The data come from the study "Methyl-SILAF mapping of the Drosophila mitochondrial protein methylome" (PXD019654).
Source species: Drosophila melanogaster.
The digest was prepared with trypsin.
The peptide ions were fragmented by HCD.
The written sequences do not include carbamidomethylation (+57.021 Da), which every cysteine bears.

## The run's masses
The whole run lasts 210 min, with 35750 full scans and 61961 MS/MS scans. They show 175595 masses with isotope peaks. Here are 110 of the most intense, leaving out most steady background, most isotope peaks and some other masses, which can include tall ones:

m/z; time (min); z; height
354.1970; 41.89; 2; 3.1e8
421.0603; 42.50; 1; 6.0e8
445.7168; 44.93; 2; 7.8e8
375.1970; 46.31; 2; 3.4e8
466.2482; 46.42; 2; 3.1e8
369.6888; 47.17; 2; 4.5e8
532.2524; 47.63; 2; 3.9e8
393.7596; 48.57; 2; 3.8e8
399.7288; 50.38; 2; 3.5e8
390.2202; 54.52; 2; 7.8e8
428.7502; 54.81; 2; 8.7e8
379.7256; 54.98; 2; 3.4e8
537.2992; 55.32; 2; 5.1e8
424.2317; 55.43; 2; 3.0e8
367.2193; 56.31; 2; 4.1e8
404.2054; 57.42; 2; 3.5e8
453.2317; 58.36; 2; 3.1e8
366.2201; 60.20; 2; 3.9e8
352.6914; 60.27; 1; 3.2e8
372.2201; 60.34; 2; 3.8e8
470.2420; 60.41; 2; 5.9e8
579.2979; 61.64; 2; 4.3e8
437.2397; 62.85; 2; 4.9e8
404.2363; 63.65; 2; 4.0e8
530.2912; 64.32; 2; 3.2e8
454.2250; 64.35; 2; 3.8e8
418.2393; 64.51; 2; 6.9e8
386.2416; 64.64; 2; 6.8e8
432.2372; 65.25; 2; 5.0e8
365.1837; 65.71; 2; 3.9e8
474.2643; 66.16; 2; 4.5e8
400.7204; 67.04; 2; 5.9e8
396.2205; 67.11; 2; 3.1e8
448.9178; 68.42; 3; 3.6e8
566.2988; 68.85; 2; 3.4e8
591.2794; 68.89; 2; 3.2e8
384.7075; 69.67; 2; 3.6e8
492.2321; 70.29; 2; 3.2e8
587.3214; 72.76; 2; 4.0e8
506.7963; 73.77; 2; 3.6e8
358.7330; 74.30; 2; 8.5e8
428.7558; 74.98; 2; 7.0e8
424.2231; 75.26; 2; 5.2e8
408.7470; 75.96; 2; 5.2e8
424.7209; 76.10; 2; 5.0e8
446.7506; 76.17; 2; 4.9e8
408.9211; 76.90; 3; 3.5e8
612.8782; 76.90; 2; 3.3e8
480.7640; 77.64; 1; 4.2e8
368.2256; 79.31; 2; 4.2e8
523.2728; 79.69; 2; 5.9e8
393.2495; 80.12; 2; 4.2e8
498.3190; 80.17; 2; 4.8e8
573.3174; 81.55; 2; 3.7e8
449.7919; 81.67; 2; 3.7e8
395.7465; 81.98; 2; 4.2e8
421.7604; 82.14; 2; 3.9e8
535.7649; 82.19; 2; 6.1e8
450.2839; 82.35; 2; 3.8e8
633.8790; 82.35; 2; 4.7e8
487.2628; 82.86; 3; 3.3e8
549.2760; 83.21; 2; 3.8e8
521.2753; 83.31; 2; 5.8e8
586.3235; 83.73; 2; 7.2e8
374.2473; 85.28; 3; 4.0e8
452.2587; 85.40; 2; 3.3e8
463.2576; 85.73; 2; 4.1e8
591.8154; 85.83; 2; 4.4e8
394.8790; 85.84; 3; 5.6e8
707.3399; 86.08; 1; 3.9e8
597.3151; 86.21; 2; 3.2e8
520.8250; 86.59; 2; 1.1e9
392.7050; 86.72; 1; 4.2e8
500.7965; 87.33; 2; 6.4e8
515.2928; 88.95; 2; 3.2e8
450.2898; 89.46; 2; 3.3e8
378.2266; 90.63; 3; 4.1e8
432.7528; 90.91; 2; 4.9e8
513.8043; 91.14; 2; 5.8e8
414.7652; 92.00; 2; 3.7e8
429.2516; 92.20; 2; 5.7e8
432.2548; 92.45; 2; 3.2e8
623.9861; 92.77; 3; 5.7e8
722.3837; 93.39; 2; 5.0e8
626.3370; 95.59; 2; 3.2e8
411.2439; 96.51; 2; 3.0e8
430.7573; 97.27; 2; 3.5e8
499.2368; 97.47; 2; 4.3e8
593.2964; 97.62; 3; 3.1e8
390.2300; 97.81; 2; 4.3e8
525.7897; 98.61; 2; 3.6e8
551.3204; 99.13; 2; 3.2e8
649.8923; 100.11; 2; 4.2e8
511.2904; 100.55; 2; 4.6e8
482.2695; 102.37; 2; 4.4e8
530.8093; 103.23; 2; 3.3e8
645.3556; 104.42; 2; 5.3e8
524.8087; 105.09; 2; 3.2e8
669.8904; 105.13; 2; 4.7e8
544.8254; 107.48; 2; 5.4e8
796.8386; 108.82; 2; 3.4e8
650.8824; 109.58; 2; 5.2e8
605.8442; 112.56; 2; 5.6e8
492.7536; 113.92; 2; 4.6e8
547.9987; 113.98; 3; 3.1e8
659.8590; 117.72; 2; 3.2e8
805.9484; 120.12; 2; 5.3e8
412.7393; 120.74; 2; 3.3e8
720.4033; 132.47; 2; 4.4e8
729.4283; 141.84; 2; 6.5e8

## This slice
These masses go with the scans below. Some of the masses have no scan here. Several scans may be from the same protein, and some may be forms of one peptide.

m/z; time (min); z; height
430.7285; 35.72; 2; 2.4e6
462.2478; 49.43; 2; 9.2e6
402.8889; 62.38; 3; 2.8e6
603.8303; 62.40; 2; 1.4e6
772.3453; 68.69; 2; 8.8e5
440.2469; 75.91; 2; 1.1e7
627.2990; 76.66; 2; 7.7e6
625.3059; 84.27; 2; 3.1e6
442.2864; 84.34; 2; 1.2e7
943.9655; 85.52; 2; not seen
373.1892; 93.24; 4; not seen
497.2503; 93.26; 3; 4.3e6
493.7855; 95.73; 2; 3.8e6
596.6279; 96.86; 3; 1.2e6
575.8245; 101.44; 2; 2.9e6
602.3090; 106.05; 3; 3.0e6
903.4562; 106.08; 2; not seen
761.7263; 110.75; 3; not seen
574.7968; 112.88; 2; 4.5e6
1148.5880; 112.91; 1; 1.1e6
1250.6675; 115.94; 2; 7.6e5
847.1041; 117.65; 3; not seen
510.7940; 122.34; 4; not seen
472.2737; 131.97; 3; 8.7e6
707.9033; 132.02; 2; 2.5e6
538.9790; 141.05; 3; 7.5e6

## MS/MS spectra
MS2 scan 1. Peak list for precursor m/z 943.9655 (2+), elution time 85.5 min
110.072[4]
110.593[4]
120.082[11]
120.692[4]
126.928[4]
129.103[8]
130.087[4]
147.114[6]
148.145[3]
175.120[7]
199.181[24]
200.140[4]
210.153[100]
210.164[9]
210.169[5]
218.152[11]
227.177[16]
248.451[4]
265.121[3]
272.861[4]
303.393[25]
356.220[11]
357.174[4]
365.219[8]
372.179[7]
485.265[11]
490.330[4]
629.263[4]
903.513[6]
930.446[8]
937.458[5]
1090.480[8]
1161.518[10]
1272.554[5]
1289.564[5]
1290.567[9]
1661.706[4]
Rank 1: LIEELQACHENNAFAK [99%]
Annotation: 110.072 imm. H, 120.082 imm. F, 129.103 y1-H2O+, 130.087 y1-NH3+, 147.114 y1+, 199.181 a2+, 200.140 y2-H2O+, 218.152 y2+, 227.177 b2+, 356.220 b3+, 365.219 y3+, 372.179 internal IEE, 485.265 b4+, 930.446 y8+, 1090.480 y9+, 1161.518 y10+, 1272.554 y11-NH3+

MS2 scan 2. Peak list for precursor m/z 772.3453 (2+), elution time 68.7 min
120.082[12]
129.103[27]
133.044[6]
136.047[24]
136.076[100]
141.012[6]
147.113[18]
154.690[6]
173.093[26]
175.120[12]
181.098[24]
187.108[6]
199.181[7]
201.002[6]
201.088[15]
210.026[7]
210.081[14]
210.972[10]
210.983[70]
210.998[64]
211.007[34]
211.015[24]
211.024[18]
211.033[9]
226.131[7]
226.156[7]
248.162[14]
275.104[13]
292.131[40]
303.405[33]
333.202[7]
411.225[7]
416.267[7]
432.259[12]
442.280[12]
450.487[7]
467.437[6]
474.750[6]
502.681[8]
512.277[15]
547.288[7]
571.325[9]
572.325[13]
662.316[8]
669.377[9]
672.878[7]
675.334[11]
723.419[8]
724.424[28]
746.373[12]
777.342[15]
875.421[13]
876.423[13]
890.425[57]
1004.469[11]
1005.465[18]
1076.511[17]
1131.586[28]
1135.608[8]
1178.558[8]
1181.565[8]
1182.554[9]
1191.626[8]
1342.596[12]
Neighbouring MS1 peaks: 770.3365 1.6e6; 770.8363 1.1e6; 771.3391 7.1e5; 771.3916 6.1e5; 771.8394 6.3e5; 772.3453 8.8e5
Rank 1: not identified

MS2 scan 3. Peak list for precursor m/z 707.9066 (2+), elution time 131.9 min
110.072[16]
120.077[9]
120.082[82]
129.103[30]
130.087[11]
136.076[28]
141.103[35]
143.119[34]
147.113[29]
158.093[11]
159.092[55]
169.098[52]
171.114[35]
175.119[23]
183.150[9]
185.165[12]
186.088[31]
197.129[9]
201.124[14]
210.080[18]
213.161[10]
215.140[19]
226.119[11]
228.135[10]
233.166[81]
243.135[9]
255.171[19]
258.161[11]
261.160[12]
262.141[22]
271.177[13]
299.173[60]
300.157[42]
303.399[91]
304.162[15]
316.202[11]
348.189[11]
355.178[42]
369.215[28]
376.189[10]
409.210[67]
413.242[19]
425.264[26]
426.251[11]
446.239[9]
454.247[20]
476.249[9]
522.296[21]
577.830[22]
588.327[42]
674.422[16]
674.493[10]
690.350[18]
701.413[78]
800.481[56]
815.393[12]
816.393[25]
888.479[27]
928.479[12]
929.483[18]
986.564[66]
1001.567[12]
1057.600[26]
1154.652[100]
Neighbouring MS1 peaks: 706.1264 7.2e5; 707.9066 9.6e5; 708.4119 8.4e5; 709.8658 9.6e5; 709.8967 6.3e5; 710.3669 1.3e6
Rank 1: FIPAWVLYHIR [99%]
Annotation: 110.072 imm. H, 120.082 imm. F, 136.076 imm. Y, 141.103 internal PA-CO, 158.093 y1-NH3+, 159.092 imm. W, 169.098 internal PA, 175.119 y1+, 185.165 internal VL-CO, 213.161 internal VL, 233.166 a2+, 261.160 b2+, 271.177 y2-NH3+, 355.178 internal PAW, 425.264 y3+, 454.247 internal PAWV, 577.830 y9++, 588.327 y4+, 701.413 y5+, 800.481 y6+, 986.564 y7+, 1057.600 y8+, 1154.652 y9+

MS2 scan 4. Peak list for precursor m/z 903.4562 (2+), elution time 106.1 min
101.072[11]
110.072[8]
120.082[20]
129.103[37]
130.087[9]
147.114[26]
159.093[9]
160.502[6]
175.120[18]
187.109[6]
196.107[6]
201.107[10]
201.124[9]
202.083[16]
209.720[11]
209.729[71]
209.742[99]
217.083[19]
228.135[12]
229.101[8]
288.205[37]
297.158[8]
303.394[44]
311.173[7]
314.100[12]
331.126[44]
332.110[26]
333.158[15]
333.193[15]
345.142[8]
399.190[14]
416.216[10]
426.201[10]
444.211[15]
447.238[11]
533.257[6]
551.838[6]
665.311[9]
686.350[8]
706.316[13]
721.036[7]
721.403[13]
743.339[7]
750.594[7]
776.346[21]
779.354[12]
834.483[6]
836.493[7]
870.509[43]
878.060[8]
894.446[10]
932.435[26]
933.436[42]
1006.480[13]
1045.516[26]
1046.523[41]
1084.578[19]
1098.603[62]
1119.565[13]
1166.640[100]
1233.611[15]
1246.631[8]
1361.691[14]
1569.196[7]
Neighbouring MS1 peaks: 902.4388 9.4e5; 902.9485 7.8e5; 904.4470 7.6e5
Rank 1: SNELKNINLNSMNWK via the M+1 peak [99%]
Annotation: 129.103 y1-H2O+, 130.087 y1-NH3+, 147.114 y1+, 159.093 imm. W, 202.083 b2+, 314.100 b3-NH3+, 331.126 b3+, 333.193 y2+, 416.216 a4+, 426.201 b4-H2O+, 444.211 b4+, 447.238 y3+, 665.311 y5+, 686.350 b6+, 779.354 y6+, 894.446 prec-NH3++, 1006.480 y8+, 1119.565 y9+, 1233.611 y10+

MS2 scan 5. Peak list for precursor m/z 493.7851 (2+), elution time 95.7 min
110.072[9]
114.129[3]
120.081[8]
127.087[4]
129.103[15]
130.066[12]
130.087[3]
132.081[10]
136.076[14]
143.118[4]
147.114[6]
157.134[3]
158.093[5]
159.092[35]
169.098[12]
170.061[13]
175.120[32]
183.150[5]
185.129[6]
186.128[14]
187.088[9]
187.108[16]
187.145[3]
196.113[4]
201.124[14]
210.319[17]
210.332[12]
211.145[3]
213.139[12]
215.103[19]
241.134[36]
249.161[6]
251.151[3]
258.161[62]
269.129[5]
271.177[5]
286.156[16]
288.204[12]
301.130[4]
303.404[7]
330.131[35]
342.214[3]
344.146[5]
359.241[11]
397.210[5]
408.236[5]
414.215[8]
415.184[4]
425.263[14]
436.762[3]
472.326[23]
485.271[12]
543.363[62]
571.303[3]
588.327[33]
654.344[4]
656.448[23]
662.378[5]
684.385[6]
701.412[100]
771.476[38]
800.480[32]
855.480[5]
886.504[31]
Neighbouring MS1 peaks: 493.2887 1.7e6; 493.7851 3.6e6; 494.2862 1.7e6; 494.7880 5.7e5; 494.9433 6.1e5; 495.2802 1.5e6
Compared with scan 3, the neutral mass is about 428.24 Da lighter. Shared peaks include that scan's y1+, y3+, y4+, y5+ and y6+.
Rank 1: WVLYHIR [99%]
Annotation: 110.072 imm. H, 136.076 imm. Y, 158.093 y1-NH3+, 159.092 imm. W, 175.120 y1+, 251.151 internal HI, 258.161 a2+, 271.177 y2-NH3+, 286.156 b2+, 288.204 y2+, 301.130 internal YH, 408.236 y3-NH3+, 414.215 internal LYH, 425.263 y3+, 485.271 prec-NH3++, 571.303 y4-NH3+, 588.327 y4+, 684.385 y5-NH3+, 701.412 y5+, 800.480 y6+

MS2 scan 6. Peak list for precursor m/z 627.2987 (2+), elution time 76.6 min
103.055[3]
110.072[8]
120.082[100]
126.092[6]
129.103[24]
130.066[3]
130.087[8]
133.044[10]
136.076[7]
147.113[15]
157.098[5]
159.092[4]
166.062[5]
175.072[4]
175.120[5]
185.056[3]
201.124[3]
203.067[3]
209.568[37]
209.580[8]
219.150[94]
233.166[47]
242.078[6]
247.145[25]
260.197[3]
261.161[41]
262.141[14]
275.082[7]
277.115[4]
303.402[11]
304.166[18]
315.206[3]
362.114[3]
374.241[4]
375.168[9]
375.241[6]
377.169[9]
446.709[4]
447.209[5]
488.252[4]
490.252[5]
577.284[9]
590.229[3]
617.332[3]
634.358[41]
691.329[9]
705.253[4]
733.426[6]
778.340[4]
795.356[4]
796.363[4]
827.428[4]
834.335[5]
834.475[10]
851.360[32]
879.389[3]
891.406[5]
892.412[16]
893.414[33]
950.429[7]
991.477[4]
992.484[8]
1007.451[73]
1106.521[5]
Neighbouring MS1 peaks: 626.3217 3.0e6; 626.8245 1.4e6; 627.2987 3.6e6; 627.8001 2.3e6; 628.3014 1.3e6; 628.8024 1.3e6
Rank 1: FVGVCNSIDDK [99%]
Annotation: 120.082 imm. F, 129.103 y1-H2O+, 130.087 y1-NH3+, 133.044 imm. C(cam), 147.113 y1+, 157.098 internal VG, 201.124 internal SI, 219.150 a2+, 247.145 b2+, 262.141 y2+, 275.082 internal CN, 304.166 b3+, 362.114 internal CNS, 377.169 y3+, 490.252 y4+, 577.284 y5+, 691.329 y6+, 834.335 y7-NH3+, 851.360 y7+, 950.429 y8+, 1007.451 y9+, 1106.521 y10+

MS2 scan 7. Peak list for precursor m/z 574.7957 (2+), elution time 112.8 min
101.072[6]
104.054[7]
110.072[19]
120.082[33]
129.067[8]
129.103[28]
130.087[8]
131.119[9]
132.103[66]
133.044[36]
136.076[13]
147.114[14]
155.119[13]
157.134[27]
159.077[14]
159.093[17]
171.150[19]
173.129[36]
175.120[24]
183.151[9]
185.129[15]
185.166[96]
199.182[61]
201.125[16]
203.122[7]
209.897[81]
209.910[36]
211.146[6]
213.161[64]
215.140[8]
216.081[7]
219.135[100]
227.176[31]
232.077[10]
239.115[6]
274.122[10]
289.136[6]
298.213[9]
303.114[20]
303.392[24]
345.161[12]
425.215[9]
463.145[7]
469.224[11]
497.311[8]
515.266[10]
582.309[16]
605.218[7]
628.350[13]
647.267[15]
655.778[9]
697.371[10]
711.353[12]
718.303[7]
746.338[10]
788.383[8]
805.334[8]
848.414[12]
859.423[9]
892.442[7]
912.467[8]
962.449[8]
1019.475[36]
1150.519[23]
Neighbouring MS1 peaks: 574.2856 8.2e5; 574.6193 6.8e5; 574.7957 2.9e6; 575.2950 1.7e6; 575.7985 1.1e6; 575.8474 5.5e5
Rank 1: VILGGGMCAASL [99%]
Annotation: 104.054 imm. M, 132.103 y1+, 133.044 imm. C(cam), 185.166 a2+, 201.125 y2-H2O+, 213.161 b2+, 219.135 y2+, 303.114 internal CAA, 497.311 b6+, 628.350 b7+, 788.383 b8+, 805.334 y9-H2O+, 859.423 b9+

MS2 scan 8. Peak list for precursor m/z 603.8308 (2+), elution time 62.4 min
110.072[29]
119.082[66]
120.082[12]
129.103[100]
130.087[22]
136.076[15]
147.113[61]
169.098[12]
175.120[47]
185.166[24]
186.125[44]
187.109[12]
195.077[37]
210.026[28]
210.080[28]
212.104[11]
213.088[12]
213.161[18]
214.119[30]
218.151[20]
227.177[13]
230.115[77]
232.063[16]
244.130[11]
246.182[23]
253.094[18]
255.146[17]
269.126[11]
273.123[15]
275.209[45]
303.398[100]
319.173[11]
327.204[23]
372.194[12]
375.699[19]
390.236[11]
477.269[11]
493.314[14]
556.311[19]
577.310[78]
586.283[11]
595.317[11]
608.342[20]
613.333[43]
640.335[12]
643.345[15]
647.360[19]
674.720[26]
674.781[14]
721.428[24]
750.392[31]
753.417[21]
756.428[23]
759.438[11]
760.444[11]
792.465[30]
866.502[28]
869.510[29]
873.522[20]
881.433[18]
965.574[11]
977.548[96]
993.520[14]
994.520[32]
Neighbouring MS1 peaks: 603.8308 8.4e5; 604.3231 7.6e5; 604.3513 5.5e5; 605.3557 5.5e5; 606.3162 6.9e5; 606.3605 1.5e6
Rank 1: TQGQALDKFAK [99%]
Annotation: 120.082 imm. F, 129.103 y1-H2O+, 130.087 y1-NH3+, 147.113 y1+, 212.104 b2-H2O+, 213.088 b2-NH3+, 218.151 y2+, 230.115 b2+, 269.126 b3-H2O+, 493.314 y4+, 595.317 prec-NH3++, 608.342 y5+, 721.428 y6+, 792.465 y7+, 977.548 y9+

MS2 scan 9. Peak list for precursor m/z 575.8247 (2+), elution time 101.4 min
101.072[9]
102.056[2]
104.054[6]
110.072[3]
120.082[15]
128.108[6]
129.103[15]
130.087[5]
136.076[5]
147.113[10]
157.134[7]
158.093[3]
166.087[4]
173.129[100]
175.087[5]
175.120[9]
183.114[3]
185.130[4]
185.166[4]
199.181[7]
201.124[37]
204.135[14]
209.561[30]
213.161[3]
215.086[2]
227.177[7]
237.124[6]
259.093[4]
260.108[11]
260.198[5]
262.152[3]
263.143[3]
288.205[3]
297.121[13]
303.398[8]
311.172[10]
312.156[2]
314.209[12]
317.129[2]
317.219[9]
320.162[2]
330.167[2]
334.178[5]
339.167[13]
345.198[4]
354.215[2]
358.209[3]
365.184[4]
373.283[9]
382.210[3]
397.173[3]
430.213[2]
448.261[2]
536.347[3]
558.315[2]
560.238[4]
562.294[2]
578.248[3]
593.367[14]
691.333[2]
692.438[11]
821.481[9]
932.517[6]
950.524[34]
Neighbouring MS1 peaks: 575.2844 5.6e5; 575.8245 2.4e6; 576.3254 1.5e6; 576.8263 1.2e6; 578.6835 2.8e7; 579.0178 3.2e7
Rank 1: TVEEVGYLLK [99%]
Annotation: 102.056 imm. E, 129.103 y1-H2O+, 130.087 y1-NH3+, 136.076 imm. Y, 147.113 y1+, 173.129 a2+, 183.114 b2-H2O+, 199.181 internal LL-CO, 201.124 b2+, 227.177 internal LL, 259.093 internal EE, 260.198 y2+, 312.156 b3-H2O+, 320.162 internal VGY, 330.167 b3+, 334.178 internal GYL, 373.283 y3+, 536.347 y4+, 593.367 y5+, 692.438 y6+, 821.481 y7+, 932.517 y8-H2O+, 950.524 y8+

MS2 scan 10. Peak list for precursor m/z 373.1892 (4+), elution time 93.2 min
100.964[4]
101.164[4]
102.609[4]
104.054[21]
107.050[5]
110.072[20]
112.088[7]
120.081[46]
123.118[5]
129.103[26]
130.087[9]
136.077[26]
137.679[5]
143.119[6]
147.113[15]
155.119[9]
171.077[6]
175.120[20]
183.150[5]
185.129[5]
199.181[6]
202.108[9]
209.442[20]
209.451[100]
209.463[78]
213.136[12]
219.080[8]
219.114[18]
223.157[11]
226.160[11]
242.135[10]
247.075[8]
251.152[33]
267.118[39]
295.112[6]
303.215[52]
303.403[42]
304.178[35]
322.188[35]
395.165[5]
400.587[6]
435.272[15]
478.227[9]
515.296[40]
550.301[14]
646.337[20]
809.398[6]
Rank 1: HLALDMYMPDKR [99%]
Annotation: 104.054 imm. M, 110.072 imm. H, 112.088 imm. R-NH3, 136.077 imm. Y, 175.120 y1+, 223.157 a2+, 251.152 b2+, 303.215 y2+, 304.178 b3-H2O+, 322.188 b3+, 435.272 b4+, 515.296 y4+, 550.301 b5+, 646.337 y5+, 809.398 y6+

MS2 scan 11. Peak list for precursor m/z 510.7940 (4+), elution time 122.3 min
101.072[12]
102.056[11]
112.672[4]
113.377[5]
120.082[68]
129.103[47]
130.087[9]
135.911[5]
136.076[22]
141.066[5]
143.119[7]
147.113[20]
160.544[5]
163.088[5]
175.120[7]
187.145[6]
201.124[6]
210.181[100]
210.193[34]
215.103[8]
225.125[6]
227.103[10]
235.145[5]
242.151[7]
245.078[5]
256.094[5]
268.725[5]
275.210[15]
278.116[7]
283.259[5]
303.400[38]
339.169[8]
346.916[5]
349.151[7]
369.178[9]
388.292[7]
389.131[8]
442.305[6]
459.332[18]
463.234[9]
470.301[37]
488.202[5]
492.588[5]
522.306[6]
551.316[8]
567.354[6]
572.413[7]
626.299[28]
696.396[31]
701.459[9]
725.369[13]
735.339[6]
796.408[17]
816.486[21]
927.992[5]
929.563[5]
Rank 1: KIDLPELQGDIDEIAIKK via the M+2 peak [95%]
Annotation: 101.072 imm. Q, 102.056 imm. E, 129.103 y1-H2O+, 130.087 y1-NH3+, 147.113 y1+, 275.210 y2+, 388.292 y3+, 442.305 y4-NH3+, 459.332 y4+, 470.301 b4+, 551.316 y10++, 567.354 b5+, 572.413 y5+, 696.396 b6+, 701.459 y6+, 725.369 b13-NH3++, 816.486 y7+, 929.563 y8+

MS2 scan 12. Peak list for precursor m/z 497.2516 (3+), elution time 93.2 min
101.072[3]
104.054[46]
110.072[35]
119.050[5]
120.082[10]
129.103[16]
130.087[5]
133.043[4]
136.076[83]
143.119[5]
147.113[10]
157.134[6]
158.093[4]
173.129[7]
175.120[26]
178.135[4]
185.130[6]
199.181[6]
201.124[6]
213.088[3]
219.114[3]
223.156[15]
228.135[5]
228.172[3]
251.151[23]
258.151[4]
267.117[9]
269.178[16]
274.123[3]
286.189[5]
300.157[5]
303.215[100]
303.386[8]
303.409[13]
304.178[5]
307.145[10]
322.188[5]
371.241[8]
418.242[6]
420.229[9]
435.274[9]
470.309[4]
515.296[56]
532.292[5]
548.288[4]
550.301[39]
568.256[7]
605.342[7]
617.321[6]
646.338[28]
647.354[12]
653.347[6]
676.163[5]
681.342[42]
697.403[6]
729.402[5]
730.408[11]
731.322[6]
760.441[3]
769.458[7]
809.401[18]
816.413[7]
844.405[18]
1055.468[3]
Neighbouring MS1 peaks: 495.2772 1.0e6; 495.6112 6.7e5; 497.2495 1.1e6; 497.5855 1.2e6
The same neutral mass as scan 10, at another charge and at about the same time. Recurring here: that scan's b3+, b4+, b5+, y1+, y2+, y4+, y5+ and y6+.
Rank 1: HLALDMYMPDKR [99%]
Annotation: 104.054 imm. M, 110.072 imm. H, 136.076 imm. Y, 157.134 internal LA-CO, 158.093 y1-NH3+, 175.120 y1+, 185.130 internal LA, 213.088 internal PD, 223.156 a2+, 251.151 b2+, 258.151 y4++, 286.189 y2-NH3+, 300.157 internal ALD, 303.215 y2+, 304.178 b3-H2O+, 322.188 b3+, 418.242 y3+, 435.274 b4+, 515.296 y4+, 532.292 b5-H2O+, 550.301 b5+, 646.338 y5+, 653.347 a6+, 681.342 b6+, 809.401 y6+, 816.413 a7+, 844.405 b7+, 1055.468 y8+

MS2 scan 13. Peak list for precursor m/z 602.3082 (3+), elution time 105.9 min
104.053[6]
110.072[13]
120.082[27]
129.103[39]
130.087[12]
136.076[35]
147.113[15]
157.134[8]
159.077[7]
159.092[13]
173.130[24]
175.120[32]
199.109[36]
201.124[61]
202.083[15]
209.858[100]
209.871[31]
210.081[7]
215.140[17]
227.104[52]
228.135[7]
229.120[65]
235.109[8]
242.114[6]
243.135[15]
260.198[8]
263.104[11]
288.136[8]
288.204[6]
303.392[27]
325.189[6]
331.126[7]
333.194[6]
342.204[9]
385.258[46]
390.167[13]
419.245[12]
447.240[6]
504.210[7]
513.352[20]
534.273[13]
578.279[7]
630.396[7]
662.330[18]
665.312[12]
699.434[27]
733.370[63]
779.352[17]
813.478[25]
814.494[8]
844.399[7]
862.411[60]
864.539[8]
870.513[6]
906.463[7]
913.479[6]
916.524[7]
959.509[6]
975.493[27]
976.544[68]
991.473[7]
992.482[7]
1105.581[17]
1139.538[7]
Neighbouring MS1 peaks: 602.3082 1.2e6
Rank 1: SNELKNINLNSMNWK [90%]
Annotation: 104.053 imm. M, 129.103 y1-H2O+, 130.087 y1-NH3+, 147.113 y1+, 159.092 imm. W, 202.083 b2+, 331.126 b3+, 333.194 y2+, 447.240 y3+, 578.279 y4+, 665.312 y5+, 779.352 y6+, 913.479 b8+

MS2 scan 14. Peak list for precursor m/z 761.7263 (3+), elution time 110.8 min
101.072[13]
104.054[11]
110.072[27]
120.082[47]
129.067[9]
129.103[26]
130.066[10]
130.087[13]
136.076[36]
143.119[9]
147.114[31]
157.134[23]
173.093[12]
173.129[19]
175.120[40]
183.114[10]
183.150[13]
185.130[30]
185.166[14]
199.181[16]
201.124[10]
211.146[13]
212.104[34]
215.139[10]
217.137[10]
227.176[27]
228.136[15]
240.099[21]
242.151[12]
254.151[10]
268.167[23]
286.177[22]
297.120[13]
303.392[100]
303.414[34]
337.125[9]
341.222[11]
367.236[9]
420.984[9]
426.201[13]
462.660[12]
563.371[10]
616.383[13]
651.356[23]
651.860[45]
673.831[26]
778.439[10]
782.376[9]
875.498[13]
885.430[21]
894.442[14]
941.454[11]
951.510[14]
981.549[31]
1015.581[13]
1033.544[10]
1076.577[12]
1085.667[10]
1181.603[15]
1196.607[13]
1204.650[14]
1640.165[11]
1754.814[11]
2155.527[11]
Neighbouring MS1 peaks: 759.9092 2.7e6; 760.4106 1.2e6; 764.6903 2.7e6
Rank 1: IATVQPNVDYTECVEFLKR via the M+1 peak [90%]
Annotation: 101.072 imm. Q, 120.082 imm. F, 136.076 imm. Y, 157.134 a2+, 175.120 y1+, 185.130 b2+, 268.167 b3-H2O+, 286.177 b3+, 367.236 b4-H2O+, 426.201 internal PNVD, 563.371 y4+, 885.430 y14++, 951.510 y7+, 1181.603 y9+

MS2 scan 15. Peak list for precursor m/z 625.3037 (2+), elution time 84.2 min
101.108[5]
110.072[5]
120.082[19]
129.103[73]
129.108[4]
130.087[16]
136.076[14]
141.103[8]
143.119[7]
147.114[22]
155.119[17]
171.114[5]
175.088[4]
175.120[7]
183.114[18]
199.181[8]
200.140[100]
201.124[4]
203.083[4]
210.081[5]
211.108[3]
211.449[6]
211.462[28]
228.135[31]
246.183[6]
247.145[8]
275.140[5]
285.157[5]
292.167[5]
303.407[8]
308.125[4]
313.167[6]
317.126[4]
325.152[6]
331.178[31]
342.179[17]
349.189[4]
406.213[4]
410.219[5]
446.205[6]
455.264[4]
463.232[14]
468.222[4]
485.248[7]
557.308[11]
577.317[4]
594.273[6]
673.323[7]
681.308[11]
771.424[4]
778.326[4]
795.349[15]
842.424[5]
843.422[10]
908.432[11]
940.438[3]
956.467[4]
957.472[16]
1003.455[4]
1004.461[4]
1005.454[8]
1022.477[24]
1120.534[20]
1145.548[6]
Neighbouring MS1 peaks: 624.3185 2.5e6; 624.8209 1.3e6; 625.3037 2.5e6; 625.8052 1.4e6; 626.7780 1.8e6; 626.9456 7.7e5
Rank 1: NINLNSMNW[Oxidation]K [98%]
Annotation: 101.108 imm. K, 129.103 y1-H2O+, 130.087 y1-NH3+, 147.114 y1+, 200.140 a2+, 211.108 b2-NH3+, 228.135 b2+, 317.126 internal NW[Oxidation], 325.152 b3-NH3+, 331.178 y2-H2O+, 342.179 b3+, 349.189 y2+, 446.205 y3-NH3+, 455.264 b4+, 463.232 y3+, 594.273 y4+, 681.308 y5+, 778.326 y6-NH3+, 795.349 y6+, 908.432 y7+, 1004.461 y8-H2O+, 1005.454 y8-NH3+, 1022.477 y8+

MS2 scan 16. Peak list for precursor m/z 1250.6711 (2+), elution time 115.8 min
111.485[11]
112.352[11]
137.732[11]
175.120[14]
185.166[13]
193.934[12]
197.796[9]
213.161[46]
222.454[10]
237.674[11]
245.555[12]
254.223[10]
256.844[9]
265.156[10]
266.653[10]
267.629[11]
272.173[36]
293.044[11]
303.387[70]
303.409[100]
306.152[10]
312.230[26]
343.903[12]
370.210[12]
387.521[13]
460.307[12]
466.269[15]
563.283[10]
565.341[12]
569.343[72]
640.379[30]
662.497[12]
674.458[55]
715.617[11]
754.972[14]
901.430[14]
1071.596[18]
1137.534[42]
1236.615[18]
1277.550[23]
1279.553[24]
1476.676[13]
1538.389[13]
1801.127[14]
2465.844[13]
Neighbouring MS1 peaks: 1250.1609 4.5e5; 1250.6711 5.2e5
Rank 1: VLVVGNPANTNALVCSSYAPSIPR via the M+1 peak [85%]
Annotation: 175.120 y1+, 185.166 a2+, 213.161 b2+, 272.173 y2+, 312.230 b3+, 370.210 internal VVGN, 565.341 b6-NH3+, 569.343 y5+, 640.379 y6+, 1137.534 y10+, 1236.615 y11+

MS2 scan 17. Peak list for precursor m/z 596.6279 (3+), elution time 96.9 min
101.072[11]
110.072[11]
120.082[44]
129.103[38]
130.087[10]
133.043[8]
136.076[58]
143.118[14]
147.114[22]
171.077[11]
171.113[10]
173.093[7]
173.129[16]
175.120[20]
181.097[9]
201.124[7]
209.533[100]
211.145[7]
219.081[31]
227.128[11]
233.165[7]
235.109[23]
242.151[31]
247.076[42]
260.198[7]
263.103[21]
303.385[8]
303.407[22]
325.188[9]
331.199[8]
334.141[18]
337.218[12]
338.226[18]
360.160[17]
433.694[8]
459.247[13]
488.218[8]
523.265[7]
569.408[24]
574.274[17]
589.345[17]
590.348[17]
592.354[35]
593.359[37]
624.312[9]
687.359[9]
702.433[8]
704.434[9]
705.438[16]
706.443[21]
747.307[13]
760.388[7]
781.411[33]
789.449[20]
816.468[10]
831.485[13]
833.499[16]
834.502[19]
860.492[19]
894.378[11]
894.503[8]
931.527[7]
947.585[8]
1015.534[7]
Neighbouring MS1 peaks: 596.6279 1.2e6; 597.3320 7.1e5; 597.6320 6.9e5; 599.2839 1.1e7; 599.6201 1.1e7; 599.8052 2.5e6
Rank 1: IHDHDEFLGAETYLK [90%]
Annotation: 110.072 imm. H, 120.082 imm. F, 129.103 y1-H2O+, 130.087 y1-NH3+, 136.076 imm. Y, 147.114 y1+, 260.198 y2+, 747.307 b6+, 781.411 y7+, 894.378 b7+, 894.503 y8+

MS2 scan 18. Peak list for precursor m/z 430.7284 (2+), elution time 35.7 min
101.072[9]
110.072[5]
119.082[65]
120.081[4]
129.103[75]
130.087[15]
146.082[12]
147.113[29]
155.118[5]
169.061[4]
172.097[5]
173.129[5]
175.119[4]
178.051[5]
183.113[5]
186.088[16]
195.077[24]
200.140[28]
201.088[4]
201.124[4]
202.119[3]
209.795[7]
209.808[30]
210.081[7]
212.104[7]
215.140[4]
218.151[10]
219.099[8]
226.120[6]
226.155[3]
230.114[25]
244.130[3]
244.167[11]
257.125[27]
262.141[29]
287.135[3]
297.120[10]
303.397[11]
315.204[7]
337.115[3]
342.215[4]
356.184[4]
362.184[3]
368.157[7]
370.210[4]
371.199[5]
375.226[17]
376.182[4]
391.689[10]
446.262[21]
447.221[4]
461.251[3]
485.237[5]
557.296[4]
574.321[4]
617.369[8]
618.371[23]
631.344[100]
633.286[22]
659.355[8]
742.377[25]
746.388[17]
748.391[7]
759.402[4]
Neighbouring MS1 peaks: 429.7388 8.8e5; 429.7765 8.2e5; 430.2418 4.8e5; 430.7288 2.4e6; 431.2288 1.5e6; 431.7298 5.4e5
Against scan 8, this peptide measures about 346.20 Da lighter. Recurring here: that scan's b2+ and y1+. Shifted by that mass: that scan's y5+ to 262.141 (y2+ here), y6+ to 375.226 (y3+ here), y7+ to 446.262 (y4+ here), y9+ to 631.344 (y6+ here).
Rank 1: TQGQALDK [99%]
Annotation: 101.072 imm. Q, 129.103 y1-H2O+, 130.087 y1-NH3+, 147.113 y1+, 202.119 a2+, 212.104 b2-H2O+, 230.114 b2+, 244.130 y2-H2O+, 257.125 internal GQA, 262.141 y2+, 287.135 b3+, 370.210 internal GQAL, 371.199 y7-H2O++, 375.226 y3+, 446.262 y4+, 557.296 y5-NH3+, 574.321 y5+, 631.344 y6+, 742.377 y7-NH3+, 759.402 y7+

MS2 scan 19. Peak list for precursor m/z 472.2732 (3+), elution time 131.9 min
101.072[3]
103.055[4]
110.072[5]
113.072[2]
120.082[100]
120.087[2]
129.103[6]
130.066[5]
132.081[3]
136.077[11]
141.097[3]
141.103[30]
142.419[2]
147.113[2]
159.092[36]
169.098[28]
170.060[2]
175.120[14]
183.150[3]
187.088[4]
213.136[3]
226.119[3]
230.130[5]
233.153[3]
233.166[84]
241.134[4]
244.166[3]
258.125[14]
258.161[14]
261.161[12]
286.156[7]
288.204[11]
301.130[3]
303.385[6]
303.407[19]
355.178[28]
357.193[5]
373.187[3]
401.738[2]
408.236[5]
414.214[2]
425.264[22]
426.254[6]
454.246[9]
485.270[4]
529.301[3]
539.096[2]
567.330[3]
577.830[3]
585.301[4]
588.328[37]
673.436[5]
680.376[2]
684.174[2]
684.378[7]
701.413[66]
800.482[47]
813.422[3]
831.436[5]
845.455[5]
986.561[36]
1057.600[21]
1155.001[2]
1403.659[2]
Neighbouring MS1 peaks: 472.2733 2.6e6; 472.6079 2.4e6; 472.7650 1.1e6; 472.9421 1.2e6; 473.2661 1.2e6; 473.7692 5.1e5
The same neutral mass as scan 3, in a different charge state and at about the same time. Recurring here: that scan's y1+, y3+, y4+, y5+, y6+, y7+, y8+ and y9++.
Rank 1: FIPAWVLYHIR [99%]
Annotation: 110.072 imm. H, 120.082 imm. F, 136.077 imm. Y, 141.103 internal PA-CO, 159.092 imm. W, 169.098 internal PA, 175.120 y1+, 213.136 y3++, 230.130 internal AW-CO, 233.166 a2+, 258.125 internal AW, 261.161 b2+, 286.156 y4-NH3++, 288.204 y2+, 301.130 internal YH, 355.178 internal PAW, 357.193 internal AWV, 408.236 y3-NH3+, 414.214 internal LYH, 425.264 y3+, 454.246 internal PAWV, 485.270 y7-NH3++, 529.301 y8++, 567.330 internal PAWVL, 577.830 y9++, 588.328 y4+, 701.413 y5+, 800.482 y6+, 986.561 y7+, 1057.600 y8+

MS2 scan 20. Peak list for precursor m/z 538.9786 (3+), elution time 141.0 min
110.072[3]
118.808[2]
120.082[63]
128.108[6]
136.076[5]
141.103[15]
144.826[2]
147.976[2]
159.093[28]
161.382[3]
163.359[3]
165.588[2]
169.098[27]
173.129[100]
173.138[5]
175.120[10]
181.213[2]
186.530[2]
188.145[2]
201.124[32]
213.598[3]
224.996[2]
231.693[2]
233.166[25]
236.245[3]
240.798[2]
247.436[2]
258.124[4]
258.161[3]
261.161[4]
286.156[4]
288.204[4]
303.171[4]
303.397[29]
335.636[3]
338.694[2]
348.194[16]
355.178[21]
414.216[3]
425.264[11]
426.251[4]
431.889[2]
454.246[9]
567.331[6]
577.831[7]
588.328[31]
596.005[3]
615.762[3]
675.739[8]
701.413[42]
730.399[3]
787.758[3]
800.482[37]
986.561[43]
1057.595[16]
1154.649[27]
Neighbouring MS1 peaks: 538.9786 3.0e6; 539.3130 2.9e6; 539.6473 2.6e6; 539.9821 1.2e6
Against scan 3, the neutral mass is about 200.12 Da heavier. Shared peaks include scan 3's y3+, y4+, y5+, y6+, y7+, y8+, y9+ and y9++.
Rank 1: SLFIPAWVLYHIR [99%]
Annotation: 110.072 imm. H, 120.082 imm. F, 136.076 imm. Y, 141.103 internal PA-CO, 159.093 imm. W, 169.098 internal PA, 173.129 a2+, 175.120 y1+, 201.124 b2+, 233.166 internal LF-CO, 258.124 internal AW, 261.161 internal LF, 286.156 y4-NH3++, 288.204 y2+, 348.194 b3+, 355.178 internal PAW, 414.216 internal LYH, 425.264 y3+, 454.246 internal PAWV, 567.331 internal PAWVL, 577.831 y9++, 588.328 y4+, 701.413 y5+, 730.399 internal PAWVLY, 800.482 y6+, 986.561 y7+, 1057.595 y8+, 1154.649 y9+

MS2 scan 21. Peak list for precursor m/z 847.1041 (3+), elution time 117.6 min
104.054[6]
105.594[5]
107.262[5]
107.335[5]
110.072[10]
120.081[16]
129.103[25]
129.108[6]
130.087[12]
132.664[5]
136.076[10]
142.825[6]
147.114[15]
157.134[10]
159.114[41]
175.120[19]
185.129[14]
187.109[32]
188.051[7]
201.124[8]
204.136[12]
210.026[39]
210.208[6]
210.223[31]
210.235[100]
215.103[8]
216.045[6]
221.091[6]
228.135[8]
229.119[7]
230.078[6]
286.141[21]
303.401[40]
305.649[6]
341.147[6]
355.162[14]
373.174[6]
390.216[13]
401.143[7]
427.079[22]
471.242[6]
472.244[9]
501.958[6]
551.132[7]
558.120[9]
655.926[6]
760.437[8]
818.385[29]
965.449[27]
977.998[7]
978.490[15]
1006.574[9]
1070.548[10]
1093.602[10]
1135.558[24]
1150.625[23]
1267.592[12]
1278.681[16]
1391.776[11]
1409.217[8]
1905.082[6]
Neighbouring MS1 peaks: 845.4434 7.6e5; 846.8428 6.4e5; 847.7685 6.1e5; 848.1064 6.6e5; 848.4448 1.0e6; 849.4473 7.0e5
Rank 1: SVVDAINDNGYLQGSFVETVQKR [90%]
Annotation: 120.081 imm. F, 136.076 imm. Y, 159.114 a2+, 175.120 y1+, 187.109 b2+, 286.141 internal VDA, 401.143 internal NDNG, 472.244 b5+, 760.437 y6+, 977.998 y17++, 1006.574 y8+, 1093.602 y9+, 1150.625 y10+, 1278.681 y11+, 1391.776 y12+

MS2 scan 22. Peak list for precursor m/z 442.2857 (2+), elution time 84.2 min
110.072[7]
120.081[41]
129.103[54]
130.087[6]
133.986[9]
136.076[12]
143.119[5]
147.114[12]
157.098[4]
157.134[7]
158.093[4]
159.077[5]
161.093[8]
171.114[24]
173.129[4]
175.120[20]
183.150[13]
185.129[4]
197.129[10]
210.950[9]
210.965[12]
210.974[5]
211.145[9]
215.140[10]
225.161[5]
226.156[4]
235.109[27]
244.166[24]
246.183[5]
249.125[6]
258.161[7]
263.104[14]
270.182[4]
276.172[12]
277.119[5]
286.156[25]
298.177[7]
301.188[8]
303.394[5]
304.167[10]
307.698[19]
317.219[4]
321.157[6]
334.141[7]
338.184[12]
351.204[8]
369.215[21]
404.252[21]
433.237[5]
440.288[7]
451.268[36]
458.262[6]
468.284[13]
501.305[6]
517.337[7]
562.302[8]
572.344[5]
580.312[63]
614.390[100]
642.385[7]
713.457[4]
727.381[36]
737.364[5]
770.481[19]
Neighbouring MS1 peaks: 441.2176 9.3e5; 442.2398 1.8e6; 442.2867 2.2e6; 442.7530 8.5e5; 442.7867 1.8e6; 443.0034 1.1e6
Rank 1: LGVPISAVK [99%]
Annotation: 129.103 y1-H2O+, 130.087 y1-NH3+, 143.119 a2+, 147.114 y1+, 171.114 b2+, 246.183 y2+, 270.182 b3+, 298.177 internal PIS, 307.698 y6++, 317.219 y3+, 369.215 internal PISA, 404.252 y4+, 468.284 internal PISAV, 517.337 y5+, 614.390 y6+, 713.457 y7+, 770.481 y8+

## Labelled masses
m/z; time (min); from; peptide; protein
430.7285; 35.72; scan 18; TQGQALDK; Mdh1
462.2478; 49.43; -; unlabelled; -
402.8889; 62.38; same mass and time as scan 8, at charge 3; TQGQALDKFAK; Mdh1
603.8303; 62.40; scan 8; TQGQALDKFAK; Mdh1
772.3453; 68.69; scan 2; unlabelled; -
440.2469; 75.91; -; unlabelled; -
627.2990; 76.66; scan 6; FVGVCNSIDDK; COX assembly mitochondrial protein (B7Z0J4)
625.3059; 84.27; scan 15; NINLNSMNW[Oxidation]K; mt:ATPase8
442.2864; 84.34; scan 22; LGVPISAVK; Mdh1
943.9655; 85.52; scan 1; LIEELQACHENNAFAK; COX assembly mitochondrial protein (B7Z0J4)
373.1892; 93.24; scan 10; HLALDMYMPDKR; RpL9
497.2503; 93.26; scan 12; HLALDMYMPDKR; RpL9
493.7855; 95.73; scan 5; WVLYHIR; COX8
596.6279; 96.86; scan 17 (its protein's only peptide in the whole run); IHDHDEFLGAETYLK; N-acyl-aliphatic-L-amino acid amidohydrolase (B7FNK6) (rests on one peptide)
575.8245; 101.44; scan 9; TVEEVGYLLK; Tppl
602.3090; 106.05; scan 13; SNELKNINLNSMNWK; mt:ATPase8
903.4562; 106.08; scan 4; SNELKNINLNSMNWK via the M+1 peak; mt:ATPase8
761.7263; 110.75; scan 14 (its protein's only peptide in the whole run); IATVQPNVDYTECVEFLKR via the M+1 peak; N-acyl-aliphatic-L-amino acid amidohydrolase (B7FNK6) (rests on one peptide)
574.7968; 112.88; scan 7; VILGGGMCAASL; COX8
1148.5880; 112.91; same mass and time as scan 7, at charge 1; VILGGGMCAASL; COX8
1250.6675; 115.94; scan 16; VLVVGNPANTNALVCSSYAPSIPR via the M+1 peak; Mdh1
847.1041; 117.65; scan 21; SVVDAINDNGYLQGSFVETVQKR; Mdh1
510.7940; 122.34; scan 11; KIDLPELQGDIDEIAIKK via the M+2 peak; CG8891
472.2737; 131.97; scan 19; FIPAWVLYHIR; COX8
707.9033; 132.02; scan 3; FIPAWVLYHIR; COX8
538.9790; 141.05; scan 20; SLFIPAWVLYHIR; COX8

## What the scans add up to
- Scans 1 and 6: 2 peptides of COX assembly mitochondrial protein (CG9288, B7Z0J4). These scans cover residues 17-43 of its 80 residues.
- Scans 3, 5, 7, 19 and 20: 4 peptides of Cytochrome c oxidase subunit 8, isoform A (COX8, Q9VP19). These scans cover residues 40-62 of its 68 residues.
- Scans 4, 13 and 15: 2 peptides of ATP synthase protein 8 (mt:ATPase8, P84345). These scans cover residues 38-52 of its 53 residues.
- Scans 8, 16, 18, 21 and 22: 5 peptides of Malate dehydrogenase (Mdh1, Q8MQS7). These scans cover residues 111-121, 126-149, 171-179 and 208-230 of its 337 residues.
- Scans 14 and 17: 2 peptides of N-acyl-aliphatic-L-amino acid amidohydrolase (CG17109-RA, B7FNK6). These scans cover residues 35-53 and 385-399 of its 414 residues.